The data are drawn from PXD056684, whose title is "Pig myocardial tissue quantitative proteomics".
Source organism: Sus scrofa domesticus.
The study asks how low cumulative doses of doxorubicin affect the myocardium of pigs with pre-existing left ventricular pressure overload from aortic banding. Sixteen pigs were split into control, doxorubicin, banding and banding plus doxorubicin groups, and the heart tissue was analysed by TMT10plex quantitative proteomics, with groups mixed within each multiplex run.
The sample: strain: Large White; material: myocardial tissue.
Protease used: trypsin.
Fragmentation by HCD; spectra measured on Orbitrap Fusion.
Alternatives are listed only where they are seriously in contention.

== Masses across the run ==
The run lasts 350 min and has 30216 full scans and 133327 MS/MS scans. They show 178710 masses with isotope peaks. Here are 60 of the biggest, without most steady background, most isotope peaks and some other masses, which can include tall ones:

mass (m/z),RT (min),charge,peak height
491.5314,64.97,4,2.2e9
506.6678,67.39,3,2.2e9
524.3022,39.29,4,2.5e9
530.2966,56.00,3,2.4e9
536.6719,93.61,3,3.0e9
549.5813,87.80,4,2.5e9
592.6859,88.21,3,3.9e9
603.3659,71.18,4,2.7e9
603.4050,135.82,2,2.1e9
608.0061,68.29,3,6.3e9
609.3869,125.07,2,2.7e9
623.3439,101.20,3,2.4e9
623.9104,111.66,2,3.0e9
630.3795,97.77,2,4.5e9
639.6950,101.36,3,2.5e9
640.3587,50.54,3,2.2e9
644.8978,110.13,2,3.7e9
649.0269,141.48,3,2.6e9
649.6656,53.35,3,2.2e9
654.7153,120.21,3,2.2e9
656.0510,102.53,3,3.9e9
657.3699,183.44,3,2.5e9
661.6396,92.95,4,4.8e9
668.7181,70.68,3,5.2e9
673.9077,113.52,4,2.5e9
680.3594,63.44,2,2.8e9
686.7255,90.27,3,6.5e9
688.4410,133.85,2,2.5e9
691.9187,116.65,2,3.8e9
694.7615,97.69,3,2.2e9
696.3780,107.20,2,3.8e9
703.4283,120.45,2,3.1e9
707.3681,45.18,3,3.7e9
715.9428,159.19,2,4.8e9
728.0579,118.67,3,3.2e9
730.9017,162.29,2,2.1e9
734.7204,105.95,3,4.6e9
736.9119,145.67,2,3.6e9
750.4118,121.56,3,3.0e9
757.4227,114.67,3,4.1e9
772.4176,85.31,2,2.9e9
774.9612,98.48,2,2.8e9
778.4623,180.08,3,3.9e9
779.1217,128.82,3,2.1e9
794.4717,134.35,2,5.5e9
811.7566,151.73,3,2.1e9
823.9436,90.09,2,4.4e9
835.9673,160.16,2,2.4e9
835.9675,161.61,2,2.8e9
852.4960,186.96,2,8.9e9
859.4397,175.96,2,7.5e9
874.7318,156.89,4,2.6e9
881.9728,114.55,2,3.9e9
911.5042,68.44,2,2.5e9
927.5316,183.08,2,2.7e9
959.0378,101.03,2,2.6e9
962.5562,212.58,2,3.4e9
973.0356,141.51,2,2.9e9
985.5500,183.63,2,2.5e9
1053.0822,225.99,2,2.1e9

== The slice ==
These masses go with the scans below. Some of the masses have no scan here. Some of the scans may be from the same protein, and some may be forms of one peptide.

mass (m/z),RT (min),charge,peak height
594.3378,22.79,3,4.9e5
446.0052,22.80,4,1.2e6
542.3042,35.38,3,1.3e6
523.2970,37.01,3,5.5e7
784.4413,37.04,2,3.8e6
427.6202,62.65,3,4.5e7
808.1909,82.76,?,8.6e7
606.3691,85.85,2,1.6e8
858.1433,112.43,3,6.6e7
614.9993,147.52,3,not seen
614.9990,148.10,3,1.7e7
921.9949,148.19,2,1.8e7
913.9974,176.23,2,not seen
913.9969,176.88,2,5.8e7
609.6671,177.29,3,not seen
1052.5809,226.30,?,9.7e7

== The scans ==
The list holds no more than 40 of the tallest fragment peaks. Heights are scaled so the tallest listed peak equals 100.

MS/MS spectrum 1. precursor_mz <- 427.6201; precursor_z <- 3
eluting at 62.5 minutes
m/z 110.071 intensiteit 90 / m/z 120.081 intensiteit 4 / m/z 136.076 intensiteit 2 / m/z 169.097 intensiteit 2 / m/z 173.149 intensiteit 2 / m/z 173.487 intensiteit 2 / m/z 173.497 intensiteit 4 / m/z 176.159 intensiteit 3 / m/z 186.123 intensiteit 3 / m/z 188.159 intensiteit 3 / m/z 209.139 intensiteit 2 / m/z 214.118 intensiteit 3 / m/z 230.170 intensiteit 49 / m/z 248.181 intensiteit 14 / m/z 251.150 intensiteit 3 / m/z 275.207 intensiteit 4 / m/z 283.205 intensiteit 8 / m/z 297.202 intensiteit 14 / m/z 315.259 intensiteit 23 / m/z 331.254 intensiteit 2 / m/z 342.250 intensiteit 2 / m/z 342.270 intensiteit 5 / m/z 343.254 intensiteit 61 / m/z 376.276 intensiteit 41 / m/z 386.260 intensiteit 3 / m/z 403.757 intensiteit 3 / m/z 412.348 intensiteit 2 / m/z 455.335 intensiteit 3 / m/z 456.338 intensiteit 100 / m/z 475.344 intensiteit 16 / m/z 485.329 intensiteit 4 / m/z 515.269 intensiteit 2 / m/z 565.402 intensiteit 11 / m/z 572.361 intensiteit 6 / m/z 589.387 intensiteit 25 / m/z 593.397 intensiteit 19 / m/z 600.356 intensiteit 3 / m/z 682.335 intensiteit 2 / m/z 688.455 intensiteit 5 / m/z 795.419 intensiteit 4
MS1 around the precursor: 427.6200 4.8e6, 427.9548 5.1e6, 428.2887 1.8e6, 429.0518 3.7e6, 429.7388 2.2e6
Identified fragments: y1 376.28, y2 475.34, y3 589.39, y4 688.46, b1 343.25, b2 456.34, b3 593.40, b3 2+ 297.20, b5 2+ 403.76, y3-NH3 572.36, a1 315.26, a3 565.40, internal-VN-CO 186.12, internal-VN 214.12, internal-LH 251.15, immonium H 110.07, cleaved tag 230.17
Hits:
* (+229.16)-ILHVNVK(+229.16), near certain
From: Dehydrogenase/reductase SDR family member 4 (DHRS4, Q8WNV7)

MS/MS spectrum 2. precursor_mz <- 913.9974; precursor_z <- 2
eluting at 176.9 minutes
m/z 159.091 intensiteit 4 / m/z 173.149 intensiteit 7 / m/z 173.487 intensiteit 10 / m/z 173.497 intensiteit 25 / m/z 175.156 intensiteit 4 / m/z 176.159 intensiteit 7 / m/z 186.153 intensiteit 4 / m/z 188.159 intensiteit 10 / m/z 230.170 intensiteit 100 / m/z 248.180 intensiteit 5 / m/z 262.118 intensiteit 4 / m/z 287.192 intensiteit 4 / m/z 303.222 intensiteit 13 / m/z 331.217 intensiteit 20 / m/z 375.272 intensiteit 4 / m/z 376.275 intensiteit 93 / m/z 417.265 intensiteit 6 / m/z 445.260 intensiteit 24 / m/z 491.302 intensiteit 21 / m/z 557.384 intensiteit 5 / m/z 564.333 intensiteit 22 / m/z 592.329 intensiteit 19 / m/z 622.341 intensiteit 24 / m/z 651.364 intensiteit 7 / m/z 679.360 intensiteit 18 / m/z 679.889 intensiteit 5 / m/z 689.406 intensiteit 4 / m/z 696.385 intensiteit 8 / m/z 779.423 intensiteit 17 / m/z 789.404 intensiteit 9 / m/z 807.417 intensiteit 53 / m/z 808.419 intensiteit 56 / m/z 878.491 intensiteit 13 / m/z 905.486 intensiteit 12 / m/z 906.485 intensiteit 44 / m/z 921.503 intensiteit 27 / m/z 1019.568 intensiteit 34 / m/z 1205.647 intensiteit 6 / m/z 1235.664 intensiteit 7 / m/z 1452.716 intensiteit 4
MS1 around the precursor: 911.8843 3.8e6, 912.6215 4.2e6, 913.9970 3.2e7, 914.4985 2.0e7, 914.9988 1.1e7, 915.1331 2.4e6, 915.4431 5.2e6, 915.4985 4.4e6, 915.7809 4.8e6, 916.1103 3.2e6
Identified fragments: y1 376.28, y2 491.30, y3 622.34, y4 808.42, y5 921.50, y8 1235.66, b1 331.22, b2 445.26, b3 592.33, b4 679.36, b5 807.42, b6 906.49, b7 1019.57, b8 1205.65, b5-H2O 789.40, a1 303.22, a2 417.27, a3 564.33, a4 651.36, a5 779.42, a6 878.49, precursor-NH3 2+ 905.49, internal-NF 262.12, immonium W 159.09, cleaved tag 230.17
Hits:
* (+229.16)-TNFSQVLWMDK(+229.16), near certain
From: Dehydrogenase/reductase SDR family member 4 (DHRS4, Q8WNV7)

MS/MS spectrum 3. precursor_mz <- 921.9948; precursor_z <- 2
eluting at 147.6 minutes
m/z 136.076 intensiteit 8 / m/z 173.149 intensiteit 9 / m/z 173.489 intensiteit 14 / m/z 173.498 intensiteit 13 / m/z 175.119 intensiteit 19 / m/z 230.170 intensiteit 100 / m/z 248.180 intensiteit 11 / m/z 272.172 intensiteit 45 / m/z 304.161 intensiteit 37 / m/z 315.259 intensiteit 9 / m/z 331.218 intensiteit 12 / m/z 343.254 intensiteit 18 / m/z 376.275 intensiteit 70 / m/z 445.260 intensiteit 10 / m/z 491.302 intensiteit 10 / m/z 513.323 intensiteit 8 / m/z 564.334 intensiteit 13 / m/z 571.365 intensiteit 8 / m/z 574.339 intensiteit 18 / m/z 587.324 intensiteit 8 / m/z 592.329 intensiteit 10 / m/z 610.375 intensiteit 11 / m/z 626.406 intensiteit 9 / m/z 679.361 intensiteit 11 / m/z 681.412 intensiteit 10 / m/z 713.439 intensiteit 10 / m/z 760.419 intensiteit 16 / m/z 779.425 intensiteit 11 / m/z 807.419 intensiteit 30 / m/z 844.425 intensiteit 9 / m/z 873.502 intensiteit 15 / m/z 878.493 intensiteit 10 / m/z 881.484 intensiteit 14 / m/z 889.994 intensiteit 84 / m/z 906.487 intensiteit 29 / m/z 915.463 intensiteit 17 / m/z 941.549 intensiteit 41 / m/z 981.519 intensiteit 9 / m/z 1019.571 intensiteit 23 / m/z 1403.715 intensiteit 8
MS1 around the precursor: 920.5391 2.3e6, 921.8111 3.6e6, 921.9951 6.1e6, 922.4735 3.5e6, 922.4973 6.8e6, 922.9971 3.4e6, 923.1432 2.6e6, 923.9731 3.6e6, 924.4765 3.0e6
Against scan 2, this peptide measures about 15.99 Da heavier. Recurring here: that scan's b2, b3, b4, b5, b6, b7, y1 and y2.
Identified fragments: y1 376.28, y2 491.30, b1 331.22, b2 445.26, b3 592.33, b4 679.36, b5 807.42, b6 906.49, b7 1019.57, y3-CH4SO 574.34, y4-CH4SO 760.42, y5-CH4SO 873.50, b10-CH4SO 1403.72, a3 564.33, a5 779.43, a6 878.49, precursor-CH4SO 2+ 889.99, cleaved tag 230.17
Hits:
* (+229.16)-TNFSQVLWM(+15.99)DK(+229.16), near certain
From: Dehydrogenase/reductase SDR family member 4 (DHRS4, Q8WNV7)

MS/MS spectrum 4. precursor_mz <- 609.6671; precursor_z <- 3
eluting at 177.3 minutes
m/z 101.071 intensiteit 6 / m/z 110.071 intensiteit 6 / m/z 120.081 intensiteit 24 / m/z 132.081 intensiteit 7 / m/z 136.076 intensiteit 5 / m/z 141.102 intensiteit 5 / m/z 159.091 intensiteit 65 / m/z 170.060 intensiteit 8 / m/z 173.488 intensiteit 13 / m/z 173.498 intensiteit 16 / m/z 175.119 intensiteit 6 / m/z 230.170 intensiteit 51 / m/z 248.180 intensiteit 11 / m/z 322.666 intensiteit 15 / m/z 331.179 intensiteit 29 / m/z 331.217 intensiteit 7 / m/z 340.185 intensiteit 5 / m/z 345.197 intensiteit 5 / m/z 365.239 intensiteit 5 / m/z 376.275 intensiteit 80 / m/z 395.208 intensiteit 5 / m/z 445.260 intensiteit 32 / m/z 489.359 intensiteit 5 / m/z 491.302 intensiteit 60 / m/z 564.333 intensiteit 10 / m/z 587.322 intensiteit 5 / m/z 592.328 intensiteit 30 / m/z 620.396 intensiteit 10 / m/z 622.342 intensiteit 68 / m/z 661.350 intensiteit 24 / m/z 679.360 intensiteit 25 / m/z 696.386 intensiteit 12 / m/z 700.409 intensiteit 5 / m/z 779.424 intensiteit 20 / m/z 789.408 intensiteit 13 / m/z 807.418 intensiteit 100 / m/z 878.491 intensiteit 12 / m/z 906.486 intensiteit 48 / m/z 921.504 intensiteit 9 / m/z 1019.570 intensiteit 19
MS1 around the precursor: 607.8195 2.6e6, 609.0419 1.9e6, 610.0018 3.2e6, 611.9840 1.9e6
The same neutral mass as scan 2, at another charge and at about the same time. Shared peaks include that scan's b4, b5, b6, b7, y1, y2, y3 and y5.
Identified fragments: y1 376.28, y2 491.30, y3 622.34, y5 921.50, b1 331.22, b2 445.26, b3 592.33, b4 679.36, b5 807.42, b6 906.49, b7 1019.57, b4-H2O 661.35, b5-H2O 789.41, a3 564.33, a5 779.42, a6 878.49, immonium Q 101.07, immonium F 120.08, immonium W 159.09, cleaved tag 230.17
Hits:
* (+229.16)-TNFSQVLWMDK(+229.16), near certain
From: Dehydrogenase/reductase SDR family member 4 (DHRS4, Q8WNV7)

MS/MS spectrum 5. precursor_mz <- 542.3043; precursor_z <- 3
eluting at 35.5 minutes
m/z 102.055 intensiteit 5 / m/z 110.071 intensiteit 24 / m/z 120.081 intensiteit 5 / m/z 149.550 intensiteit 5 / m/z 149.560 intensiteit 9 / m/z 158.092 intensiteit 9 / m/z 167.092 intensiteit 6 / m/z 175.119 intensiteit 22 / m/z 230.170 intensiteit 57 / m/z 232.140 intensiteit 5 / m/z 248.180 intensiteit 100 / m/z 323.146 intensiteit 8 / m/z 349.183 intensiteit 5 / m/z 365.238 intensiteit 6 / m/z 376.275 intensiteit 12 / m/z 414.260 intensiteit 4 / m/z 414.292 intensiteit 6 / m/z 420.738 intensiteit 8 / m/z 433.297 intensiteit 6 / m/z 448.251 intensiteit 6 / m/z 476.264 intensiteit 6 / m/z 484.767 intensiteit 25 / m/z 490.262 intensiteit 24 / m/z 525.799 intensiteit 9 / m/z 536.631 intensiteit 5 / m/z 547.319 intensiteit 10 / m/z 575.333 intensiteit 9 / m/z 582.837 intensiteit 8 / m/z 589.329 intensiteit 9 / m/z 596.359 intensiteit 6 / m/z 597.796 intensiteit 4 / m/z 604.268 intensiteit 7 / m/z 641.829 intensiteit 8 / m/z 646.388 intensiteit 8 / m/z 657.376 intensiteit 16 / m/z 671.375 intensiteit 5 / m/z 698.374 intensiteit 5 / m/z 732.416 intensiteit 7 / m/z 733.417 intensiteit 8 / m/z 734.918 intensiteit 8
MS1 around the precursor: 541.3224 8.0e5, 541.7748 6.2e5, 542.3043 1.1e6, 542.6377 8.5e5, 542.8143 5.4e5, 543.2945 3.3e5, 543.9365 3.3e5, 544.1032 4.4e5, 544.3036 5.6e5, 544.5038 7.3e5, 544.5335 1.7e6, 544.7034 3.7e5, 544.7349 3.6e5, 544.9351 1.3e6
Identified fragments: y1 175.12, y3 349.18, y4 448.25, y5 547.32, y6 646.39, y7 2+ 420.74, y9 2+ 484.77, y12 2+ 641.83, b2 414.29, b4 657.38, b7 2+ 490.26, b9 2+ 589.33, y1-NH3 158.09, y11-NH3 2+ 597.80, precursor-NH3 3+ 536.63, internal-GAH(+57.02) 323.15, immonium H 110.07, cleaved tag 230.17
Hits:
* (+229.16)-LAQDGAH(+57.02)VVVSSR, very likely
From: Dehydrogenase/reductase SDR family member 4 (DHRS4, Q8WNV7)

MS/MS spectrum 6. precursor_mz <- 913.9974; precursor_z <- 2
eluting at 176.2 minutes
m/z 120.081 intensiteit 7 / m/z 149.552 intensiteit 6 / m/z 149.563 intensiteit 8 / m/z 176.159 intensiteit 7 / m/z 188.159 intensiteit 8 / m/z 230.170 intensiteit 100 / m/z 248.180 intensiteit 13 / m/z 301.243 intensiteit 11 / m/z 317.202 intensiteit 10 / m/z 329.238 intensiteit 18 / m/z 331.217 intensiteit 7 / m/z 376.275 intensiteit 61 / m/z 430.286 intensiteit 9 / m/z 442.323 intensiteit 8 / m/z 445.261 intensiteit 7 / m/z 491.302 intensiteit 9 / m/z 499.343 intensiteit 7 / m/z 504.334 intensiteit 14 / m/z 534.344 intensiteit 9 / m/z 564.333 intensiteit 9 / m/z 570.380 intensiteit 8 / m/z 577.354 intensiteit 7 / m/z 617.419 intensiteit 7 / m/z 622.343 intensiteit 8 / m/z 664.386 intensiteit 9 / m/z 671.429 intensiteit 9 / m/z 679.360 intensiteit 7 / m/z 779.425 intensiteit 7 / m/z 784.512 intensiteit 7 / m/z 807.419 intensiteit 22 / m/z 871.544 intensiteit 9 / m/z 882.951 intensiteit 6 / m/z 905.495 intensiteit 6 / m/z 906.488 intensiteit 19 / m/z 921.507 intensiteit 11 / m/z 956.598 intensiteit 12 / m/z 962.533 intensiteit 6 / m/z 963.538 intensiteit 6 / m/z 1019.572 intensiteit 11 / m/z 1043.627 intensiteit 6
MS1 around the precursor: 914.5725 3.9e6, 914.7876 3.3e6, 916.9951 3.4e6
The same precursor as scan 2. Shared peaks include that scan's b4, b5, b6, b7, y1, y2, y3 and y5.
Identified fragments: y1 376.28, y2 491.30, y3 622.34, y5 921.51, b1 331.22, b2 445.26, b4 679.36, b5 807.42, b6 906.49, b7 1019.57, a3 564.33, a5 779.43, immonium F 120.08, cleaved tag 230.17
Hits:
* (+229.16)-TNFSQVLWMDK(+229.16), near certain
From: Dehydrogenase/reductase SDR family member 4 (DHRS4, Q8WNV7)
Looks chimeric with: (+229.16)-VLGATLSPELIQK(+229.16), 2+, precursor 914.07. Ions: b2 442.32, b3 499.34, y2 504.33, b4 570.38, y3 617.42, b5 671.43, b6 784.51, b7 871.54, y6 956.60, y7 1043.63

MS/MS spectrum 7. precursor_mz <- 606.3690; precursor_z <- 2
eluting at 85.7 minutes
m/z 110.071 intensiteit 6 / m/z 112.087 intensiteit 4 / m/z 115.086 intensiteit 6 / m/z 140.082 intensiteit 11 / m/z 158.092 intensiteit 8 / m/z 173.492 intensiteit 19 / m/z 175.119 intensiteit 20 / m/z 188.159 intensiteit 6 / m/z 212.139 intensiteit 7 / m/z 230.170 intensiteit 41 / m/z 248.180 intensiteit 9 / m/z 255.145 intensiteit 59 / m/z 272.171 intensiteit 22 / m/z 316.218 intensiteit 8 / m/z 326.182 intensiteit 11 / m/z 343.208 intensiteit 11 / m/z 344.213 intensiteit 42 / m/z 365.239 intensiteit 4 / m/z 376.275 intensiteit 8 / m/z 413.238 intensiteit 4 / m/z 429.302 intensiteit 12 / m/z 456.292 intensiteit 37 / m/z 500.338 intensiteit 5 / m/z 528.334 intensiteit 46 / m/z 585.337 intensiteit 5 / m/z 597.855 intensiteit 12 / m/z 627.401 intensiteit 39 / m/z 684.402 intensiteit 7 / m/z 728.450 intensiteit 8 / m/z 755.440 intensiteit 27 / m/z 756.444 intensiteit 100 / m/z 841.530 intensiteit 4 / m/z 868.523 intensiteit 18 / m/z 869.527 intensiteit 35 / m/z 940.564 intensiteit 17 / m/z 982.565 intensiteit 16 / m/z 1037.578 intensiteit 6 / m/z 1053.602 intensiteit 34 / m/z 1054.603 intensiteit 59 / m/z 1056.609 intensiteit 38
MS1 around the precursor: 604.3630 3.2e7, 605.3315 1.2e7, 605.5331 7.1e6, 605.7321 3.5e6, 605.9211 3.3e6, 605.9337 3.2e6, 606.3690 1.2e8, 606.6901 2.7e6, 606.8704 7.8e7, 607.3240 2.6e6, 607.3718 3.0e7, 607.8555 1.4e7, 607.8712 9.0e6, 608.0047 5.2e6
Identified fragments: y1 175.12, y2 272.17, y3 343.21, y4 456.29, y5 585.34, y6 684.40, y7 755.44, y8 868.52, b1 344.21, b3 528.33, b4 627.40, b5 756.44, b6 869.53, b7 940.56, y1-NH3 158.09, y2-NH3 255.15, y3-NH3 326.18, a1 316.22, a2 429.30, a3 500.34, a5 728.45, a6 841.53, precursor-NH3 2+ 597.86, internal-LAVE 413.24, immonium R-NH3 112.09, cleaved tag 230.17
Hits:
* (+229.16)-NLAVELAPR, near certain
From: Dehydrogenase/reductase SDR family member 4 (DHRS4, Q8WNV7)

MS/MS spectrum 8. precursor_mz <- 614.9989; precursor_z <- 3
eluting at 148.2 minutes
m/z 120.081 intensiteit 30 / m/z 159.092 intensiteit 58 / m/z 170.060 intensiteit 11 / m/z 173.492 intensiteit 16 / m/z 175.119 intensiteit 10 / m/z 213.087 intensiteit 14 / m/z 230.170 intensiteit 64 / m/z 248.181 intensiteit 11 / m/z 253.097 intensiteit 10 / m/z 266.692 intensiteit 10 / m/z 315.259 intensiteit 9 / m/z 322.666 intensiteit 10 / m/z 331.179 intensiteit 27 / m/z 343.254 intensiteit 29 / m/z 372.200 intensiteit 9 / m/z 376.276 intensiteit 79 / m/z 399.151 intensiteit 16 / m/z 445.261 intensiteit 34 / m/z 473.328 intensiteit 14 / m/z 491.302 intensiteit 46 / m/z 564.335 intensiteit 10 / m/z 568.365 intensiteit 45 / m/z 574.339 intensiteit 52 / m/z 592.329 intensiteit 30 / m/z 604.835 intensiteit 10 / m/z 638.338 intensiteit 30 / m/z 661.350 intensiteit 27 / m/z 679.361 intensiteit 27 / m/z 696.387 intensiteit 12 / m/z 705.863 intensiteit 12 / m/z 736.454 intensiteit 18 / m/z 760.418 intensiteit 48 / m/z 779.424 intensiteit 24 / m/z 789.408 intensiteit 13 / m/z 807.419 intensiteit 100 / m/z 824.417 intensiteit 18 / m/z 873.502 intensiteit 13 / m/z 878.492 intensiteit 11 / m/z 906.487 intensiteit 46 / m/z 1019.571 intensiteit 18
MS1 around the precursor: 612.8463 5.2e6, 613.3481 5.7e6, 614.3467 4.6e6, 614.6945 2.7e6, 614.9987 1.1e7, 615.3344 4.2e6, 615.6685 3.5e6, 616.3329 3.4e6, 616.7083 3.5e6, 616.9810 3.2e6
Same neutral mass as scan 3, at another charge. The peaks in common include that scan's b2, b3, b4, b5, b6, b7, y1 and y2.
Identified fragments: y1 376.28, y2 491.30, y3 638.34, y4 824.42, b2 445.26, b3 592.33, b4 679.36, b5 807.42, b6 906.49, b7 1019.57, y3-CH4SO 574.34, y4-CH4SO 760.42, y5-CH4SO 873.50, b4-H2O 661.35, b5-H2O 789.41, a3 564.34, a5 779.42, a6 878.49, immonium F 120.08, immonium W 159.09, cleaved tag 230.17
Hits:
* (+229.16)-TNFSQVLWM(+15.99)DK(+229.16), near certain
From: Dehydrogenase/reductase SDR family member 4 (DHRS4, Q8WNV7)

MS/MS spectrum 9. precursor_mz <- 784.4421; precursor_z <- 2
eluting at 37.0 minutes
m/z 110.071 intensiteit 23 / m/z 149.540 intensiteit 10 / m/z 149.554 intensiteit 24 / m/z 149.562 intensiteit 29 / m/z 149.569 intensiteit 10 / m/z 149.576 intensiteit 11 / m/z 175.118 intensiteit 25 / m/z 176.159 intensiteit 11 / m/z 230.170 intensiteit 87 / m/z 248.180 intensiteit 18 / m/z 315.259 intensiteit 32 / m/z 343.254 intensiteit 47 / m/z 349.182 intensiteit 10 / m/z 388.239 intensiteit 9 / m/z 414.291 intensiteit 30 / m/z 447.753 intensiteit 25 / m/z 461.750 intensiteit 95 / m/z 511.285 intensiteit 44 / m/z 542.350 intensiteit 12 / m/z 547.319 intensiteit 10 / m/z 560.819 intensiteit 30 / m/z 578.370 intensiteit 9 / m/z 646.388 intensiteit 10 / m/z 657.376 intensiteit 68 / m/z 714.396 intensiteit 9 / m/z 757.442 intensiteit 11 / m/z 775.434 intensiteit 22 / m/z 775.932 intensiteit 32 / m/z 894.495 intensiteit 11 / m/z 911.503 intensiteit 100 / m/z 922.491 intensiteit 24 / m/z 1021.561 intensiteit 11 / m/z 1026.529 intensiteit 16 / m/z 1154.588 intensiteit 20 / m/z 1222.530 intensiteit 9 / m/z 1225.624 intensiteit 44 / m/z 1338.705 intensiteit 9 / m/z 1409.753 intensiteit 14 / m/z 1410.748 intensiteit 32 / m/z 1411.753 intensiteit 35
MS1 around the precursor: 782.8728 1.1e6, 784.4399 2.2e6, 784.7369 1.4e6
Against scan 5, the neutral mass is about 57.02 Da lighter. Recurring here: scan 5's b2, b4, y1, y3, y5 and y6. Shifted by that mass, divided by the ion's charge: scan 5's b7 2+ to 461.75, b9 2+ to 560.82.
Identified fragments: y1 175.12, y3 349.18, y5 547.32, y6 646.39, y9 911.50, y10 1026.53, y11 1154.59, y12 1225.62, b1 343.25, b2 414.29, b3 542.35, b4 657.38, b5 714.40, b7 922.49, b7 2+ 461.75, b8 1021.56, b8 2+ 511.29, b9 2+ 560.82, a1 315.26, a7 894.50, precursor-H2O 2+ 775.43, precursor-NH3 2+ 775.93, immonium H 110.07, cleaved tag 230.17
Hits:
* (+229.16)-LAQDGAHVVVSSR, near certain
From: Dehydrogenase/reductase SDR family member 4 (DHRS4, Q8WNV7)

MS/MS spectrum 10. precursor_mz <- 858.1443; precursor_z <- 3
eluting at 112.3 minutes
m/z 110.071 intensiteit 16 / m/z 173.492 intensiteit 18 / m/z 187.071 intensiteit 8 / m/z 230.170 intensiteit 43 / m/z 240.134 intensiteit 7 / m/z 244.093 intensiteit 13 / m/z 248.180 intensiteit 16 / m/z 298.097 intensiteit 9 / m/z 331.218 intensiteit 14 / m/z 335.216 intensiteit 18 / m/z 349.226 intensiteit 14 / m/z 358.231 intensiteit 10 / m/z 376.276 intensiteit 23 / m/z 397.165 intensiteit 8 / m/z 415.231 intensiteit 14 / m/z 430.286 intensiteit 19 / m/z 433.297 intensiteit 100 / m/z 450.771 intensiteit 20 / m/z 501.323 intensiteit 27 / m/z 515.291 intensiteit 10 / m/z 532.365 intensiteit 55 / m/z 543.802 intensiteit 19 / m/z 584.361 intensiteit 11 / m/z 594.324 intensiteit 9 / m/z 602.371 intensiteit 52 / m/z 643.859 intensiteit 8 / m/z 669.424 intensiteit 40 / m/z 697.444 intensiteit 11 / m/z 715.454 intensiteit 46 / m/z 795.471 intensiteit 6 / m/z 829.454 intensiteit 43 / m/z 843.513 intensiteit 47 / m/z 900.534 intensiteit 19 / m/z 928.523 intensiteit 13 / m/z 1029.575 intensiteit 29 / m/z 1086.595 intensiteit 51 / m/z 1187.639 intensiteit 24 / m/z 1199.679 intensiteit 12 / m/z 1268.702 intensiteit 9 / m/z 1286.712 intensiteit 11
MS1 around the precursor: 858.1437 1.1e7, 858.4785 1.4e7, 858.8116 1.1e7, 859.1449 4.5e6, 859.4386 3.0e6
Identified fragments: y1 376.28, y2 433.30, y3 532.37, y4 669.42, y4 2+ 335.22, y5 829.45, y5 2+ 415.23, y6 928.52, y7 2+ 515.29, y8 2+ 543.80, y9 1187.64, y9 2+ 594.32, y10 2+ 643.86, b1 331.22, b2 430.29, b3 501.32, b4 602.37, b5 715.45, b6 843.51, b7 900.53, b8 1029.58, b9 1086.60, b10 1199.68, b11 1286.71, b4-H2O 584.36, b5-H2O 697.44, b11-H2O 1268.70, internal-GE 187.07, internal-GEG 244.09, internal-C(+57.02)H 298.10, internal-VC(+57.02)H 397.17, immonium H 110.07, cleaved tag 230.17
Hits:
* (+229.16)-TVATLQGEGLSVTGTVC(+57.02)HVGK(+229.16), near certain
From: Dehydrogenase/reductase SDR family member 4 (DHRS4, Q8WNV7)

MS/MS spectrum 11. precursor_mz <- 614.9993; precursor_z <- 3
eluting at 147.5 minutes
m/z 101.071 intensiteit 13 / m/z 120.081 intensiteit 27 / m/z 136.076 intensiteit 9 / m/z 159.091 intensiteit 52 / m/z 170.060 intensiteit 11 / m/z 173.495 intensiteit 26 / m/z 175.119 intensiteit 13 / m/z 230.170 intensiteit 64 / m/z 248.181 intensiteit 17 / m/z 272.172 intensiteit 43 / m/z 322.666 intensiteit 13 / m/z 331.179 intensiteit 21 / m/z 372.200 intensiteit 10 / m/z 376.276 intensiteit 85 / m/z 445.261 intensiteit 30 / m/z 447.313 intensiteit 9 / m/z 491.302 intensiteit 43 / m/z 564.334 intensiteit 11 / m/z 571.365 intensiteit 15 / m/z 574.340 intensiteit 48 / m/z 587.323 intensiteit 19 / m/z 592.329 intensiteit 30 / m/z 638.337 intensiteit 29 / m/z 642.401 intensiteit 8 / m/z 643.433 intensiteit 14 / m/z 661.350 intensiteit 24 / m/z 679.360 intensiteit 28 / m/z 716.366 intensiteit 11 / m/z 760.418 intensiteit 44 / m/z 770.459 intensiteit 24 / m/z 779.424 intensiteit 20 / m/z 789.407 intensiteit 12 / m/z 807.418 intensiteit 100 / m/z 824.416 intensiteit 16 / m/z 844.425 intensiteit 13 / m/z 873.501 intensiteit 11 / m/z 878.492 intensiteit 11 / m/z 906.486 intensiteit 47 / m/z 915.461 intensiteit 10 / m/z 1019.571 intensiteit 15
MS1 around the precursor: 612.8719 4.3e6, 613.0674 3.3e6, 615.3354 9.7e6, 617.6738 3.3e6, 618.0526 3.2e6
The same neutral mass as scan 3, at another charge and at about the same time. Recurring here: scan 3's b2, b3, b4, b5, b6, b7, y1 and y2.
Identified fragments: y1 376.28, y2 491.30, y3 638.34, y4 824.42, b2 445.26, b3 592.33, b4 679.36, b5 807.42, b6 906.49, b7 1019.57, y3-CH4SO 574.34, y4-CH4SO 760.42, y5-CH4SO 873.50, b4-H2O 661.35, b5-H2O 789.41, a3 564.33, a5 779.42, a6 878.49, immonium Q 101.07, immonium F 120.08, immonium W 159.09, cleaved tag 230.17
Hits:
* (+229.16)-TNFSQVLWM(+15.99)DK(+229.16), near certain
From: Dehydrogenase/reductase SDR family member 4 (DHRS4, Q8WNV7)

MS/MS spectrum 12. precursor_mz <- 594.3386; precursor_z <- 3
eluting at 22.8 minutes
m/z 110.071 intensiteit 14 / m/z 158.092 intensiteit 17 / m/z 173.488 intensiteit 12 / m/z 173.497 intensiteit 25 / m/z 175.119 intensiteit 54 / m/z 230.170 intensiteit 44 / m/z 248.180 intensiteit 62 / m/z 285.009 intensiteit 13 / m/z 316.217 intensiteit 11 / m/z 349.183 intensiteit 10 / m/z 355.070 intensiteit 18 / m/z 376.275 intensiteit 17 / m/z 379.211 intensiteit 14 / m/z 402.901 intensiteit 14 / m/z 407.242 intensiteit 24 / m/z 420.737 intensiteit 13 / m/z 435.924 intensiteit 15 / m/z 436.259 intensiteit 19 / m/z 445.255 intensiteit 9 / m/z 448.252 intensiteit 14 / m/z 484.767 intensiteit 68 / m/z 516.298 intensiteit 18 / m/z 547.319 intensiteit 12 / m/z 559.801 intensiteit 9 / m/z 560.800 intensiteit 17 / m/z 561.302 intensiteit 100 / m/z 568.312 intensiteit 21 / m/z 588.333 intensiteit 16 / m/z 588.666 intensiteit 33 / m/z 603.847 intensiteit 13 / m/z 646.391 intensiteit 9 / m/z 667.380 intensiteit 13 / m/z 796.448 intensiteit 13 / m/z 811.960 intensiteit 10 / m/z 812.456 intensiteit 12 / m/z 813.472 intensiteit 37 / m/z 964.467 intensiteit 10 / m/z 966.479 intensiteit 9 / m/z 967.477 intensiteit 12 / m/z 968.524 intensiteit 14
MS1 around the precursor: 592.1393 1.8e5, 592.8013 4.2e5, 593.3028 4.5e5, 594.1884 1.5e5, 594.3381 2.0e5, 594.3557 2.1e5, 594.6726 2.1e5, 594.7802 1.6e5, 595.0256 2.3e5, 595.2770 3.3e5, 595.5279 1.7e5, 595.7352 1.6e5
Against scan 5, the neutral mass is about 156.10 Da heavier. Shared peaks include that scan's y1, y3, y4, y5, y6, y7 2+ and y9 2+. Moved by the same mass, divided by the ion's charge: scan 5's b4 to 813.47 (b5 here), b7 2+ to 568.31 (b8 2+ here), b9 2+ to 667.38 (b10 2+ here).
Identified fragments: y1 175.12, y3 349.18, y4 448.25, y5 547.32, y6 646.39, y7 2+ 420.74, y9 968.52, y9 2+ 484.77, b5 813.47, b5 2+ 407.24, b8 2+ 568.31, b10 2+ 667.38, y1-NH3 158.09, b5-NH3 796.45, b8-NH3 2+ 559.80, precursor-H2O 3+ 588.33, precursor-NH3 3+ 588.67, immonium H 110.07, cleaved tag 230.17
Hits:
* (+229.16)-RLAQDGAH(+57.02)VVVSSR, very likely
From: Dehydrogenase/reductase SDR family member 4 (DHRS4, Q8WNV7)

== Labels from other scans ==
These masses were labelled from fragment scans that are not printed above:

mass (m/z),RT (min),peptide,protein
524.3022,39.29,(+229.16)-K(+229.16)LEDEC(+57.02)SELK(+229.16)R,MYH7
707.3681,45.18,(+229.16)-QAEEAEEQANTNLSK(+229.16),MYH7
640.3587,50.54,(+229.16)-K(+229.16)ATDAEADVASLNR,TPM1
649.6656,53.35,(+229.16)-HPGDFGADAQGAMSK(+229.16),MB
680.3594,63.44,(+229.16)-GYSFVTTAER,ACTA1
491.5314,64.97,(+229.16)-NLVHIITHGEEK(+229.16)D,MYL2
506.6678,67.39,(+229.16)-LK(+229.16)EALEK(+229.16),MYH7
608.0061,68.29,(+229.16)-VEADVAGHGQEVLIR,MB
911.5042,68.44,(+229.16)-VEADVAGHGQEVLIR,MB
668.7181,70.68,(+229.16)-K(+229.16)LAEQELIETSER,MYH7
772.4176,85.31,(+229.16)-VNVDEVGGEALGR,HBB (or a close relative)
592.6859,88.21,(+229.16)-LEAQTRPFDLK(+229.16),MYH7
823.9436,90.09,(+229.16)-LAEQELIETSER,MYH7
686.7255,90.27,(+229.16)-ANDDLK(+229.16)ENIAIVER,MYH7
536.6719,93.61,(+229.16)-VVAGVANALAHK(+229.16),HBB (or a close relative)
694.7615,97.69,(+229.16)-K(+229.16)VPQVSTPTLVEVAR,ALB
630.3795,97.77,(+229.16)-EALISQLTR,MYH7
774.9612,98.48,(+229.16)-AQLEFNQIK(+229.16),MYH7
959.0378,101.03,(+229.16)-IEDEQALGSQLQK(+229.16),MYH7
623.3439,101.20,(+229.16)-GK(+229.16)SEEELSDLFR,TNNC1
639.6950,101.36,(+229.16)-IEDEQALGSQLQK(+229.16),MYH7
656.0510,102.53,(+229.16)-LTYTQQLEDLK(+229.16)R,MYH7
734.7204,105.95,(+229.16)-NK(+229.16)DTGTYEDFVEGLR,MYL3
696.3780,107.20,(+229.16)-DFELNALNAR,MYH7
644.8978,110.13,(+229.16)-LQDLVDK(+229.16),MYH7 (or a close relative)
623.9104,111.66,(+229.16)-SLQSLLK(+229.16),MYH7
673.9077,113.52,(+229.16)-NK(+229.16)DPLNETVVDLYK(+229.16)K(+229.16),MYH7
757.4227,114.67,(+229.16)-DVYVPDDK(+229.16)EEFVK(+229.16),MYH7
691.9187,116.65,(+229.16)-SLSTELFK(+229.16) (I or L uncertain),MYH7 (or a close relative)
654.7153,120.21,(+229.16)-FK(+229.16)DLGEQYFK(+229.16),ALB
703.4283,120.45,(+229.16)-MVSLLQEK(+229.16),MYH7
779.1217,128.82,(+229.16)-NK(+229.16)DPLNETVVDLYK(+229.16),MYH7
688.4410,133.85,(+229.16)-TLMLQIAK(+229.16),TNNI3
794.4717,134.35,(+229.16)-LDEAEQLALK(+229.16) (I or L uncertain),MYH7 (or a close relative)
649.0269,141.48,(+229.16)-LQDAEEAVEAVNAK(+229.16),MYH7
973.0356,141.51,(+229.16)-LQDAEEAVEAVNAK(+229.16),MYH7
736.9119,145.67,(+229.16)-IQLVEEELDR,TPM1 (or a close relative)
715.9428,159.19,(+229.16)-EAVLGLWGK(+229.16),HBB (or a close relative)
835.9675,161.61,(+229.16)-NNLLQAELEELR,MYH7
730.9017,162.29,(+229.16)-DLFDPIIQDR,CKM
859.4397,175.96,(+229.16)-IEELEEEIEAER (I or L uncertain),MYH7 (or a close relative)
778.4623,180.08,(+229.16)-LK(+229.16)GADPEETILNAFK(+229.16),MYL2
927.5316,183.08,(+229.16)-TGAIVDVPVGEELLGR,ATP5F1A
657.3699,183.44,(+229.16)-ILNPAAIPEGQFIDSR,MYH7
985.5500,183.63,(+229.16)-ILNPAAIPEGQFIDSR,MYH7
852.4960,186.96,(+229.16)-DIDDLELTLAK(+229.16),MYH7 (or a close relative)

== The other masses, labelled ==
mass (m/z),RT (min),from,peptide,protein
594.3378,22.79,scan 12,(+229.16)-RLAQDGAH(+57.02)VVVSSR,DHRS4
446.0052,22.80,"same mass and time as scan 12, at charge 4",(+229.16)-RLAQDGAH(+57.02)VVVSSR,DHRS4
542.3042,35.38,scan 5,(+229.16)-LAQDGAH(+57.02)VVVSSR,DHRS4
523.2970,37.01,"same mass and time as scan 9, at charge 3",(+229.16)-LAQDGAHVVVSSR,DHRS4
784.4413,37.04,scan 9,(+229.16)-LAQDGAHVVVSSR,DHRS4
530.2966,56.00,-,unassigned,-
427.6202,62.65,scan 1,(+229.16)-ILHVNVK(+229.16),DHRS4
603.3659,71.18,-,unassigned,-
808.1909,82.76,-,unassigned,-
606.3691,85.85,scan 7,(+229.16)-NLAVELAPR,DHRS4
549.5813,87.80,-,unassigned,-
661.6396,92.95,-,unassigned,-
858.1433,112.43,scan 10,(+229.16)-TVATLQGEGLSVTGTVC(+57.02)HVGK(+229.16),DHRS4
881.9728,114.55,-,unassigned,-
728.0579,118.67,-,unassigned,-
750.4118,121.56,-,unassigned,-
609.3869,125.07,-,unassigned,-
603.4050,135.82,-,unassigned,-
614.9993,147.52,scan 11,(+229.16)-TNFSQVLWM(+15.99)DK(+229.16),DHRS4
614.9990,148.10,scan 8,(+229.16)-TNFSQVLWM(+15.99)DK(+229.16),DHRS4
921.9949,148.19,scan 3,(+229.16)-TNFSQVLWM(+15.99)DK(+229.16),DHRS4
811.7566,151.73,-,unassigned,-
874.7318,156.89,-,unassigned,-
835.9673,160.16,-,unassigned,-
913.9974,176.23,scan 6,(+229.16)-TNFSQVLWMDK(+229.16),DHRS4
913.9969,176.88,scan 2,(+229.16)-TNFSQVLWMDK(+229.16),DHRS4
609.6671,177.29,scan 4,(+229.16)-TNFSQVLWMDK(+229.16),DHRS4
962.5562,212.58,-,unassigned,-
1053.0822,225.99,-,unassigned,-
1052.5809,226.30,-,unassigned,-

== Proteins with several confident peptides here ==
- Scans 1, 2, 3, 4, 5, 6, 7, 8, 9, 10, 11 and 12: 6 peptides of Dehydrogenase/reductase SDR family member 4 (DHRS4, Q8WNV7). These scans cover residues 52-65, 73-93, 138-144, 196-204 and 218-228 of its 279 residues.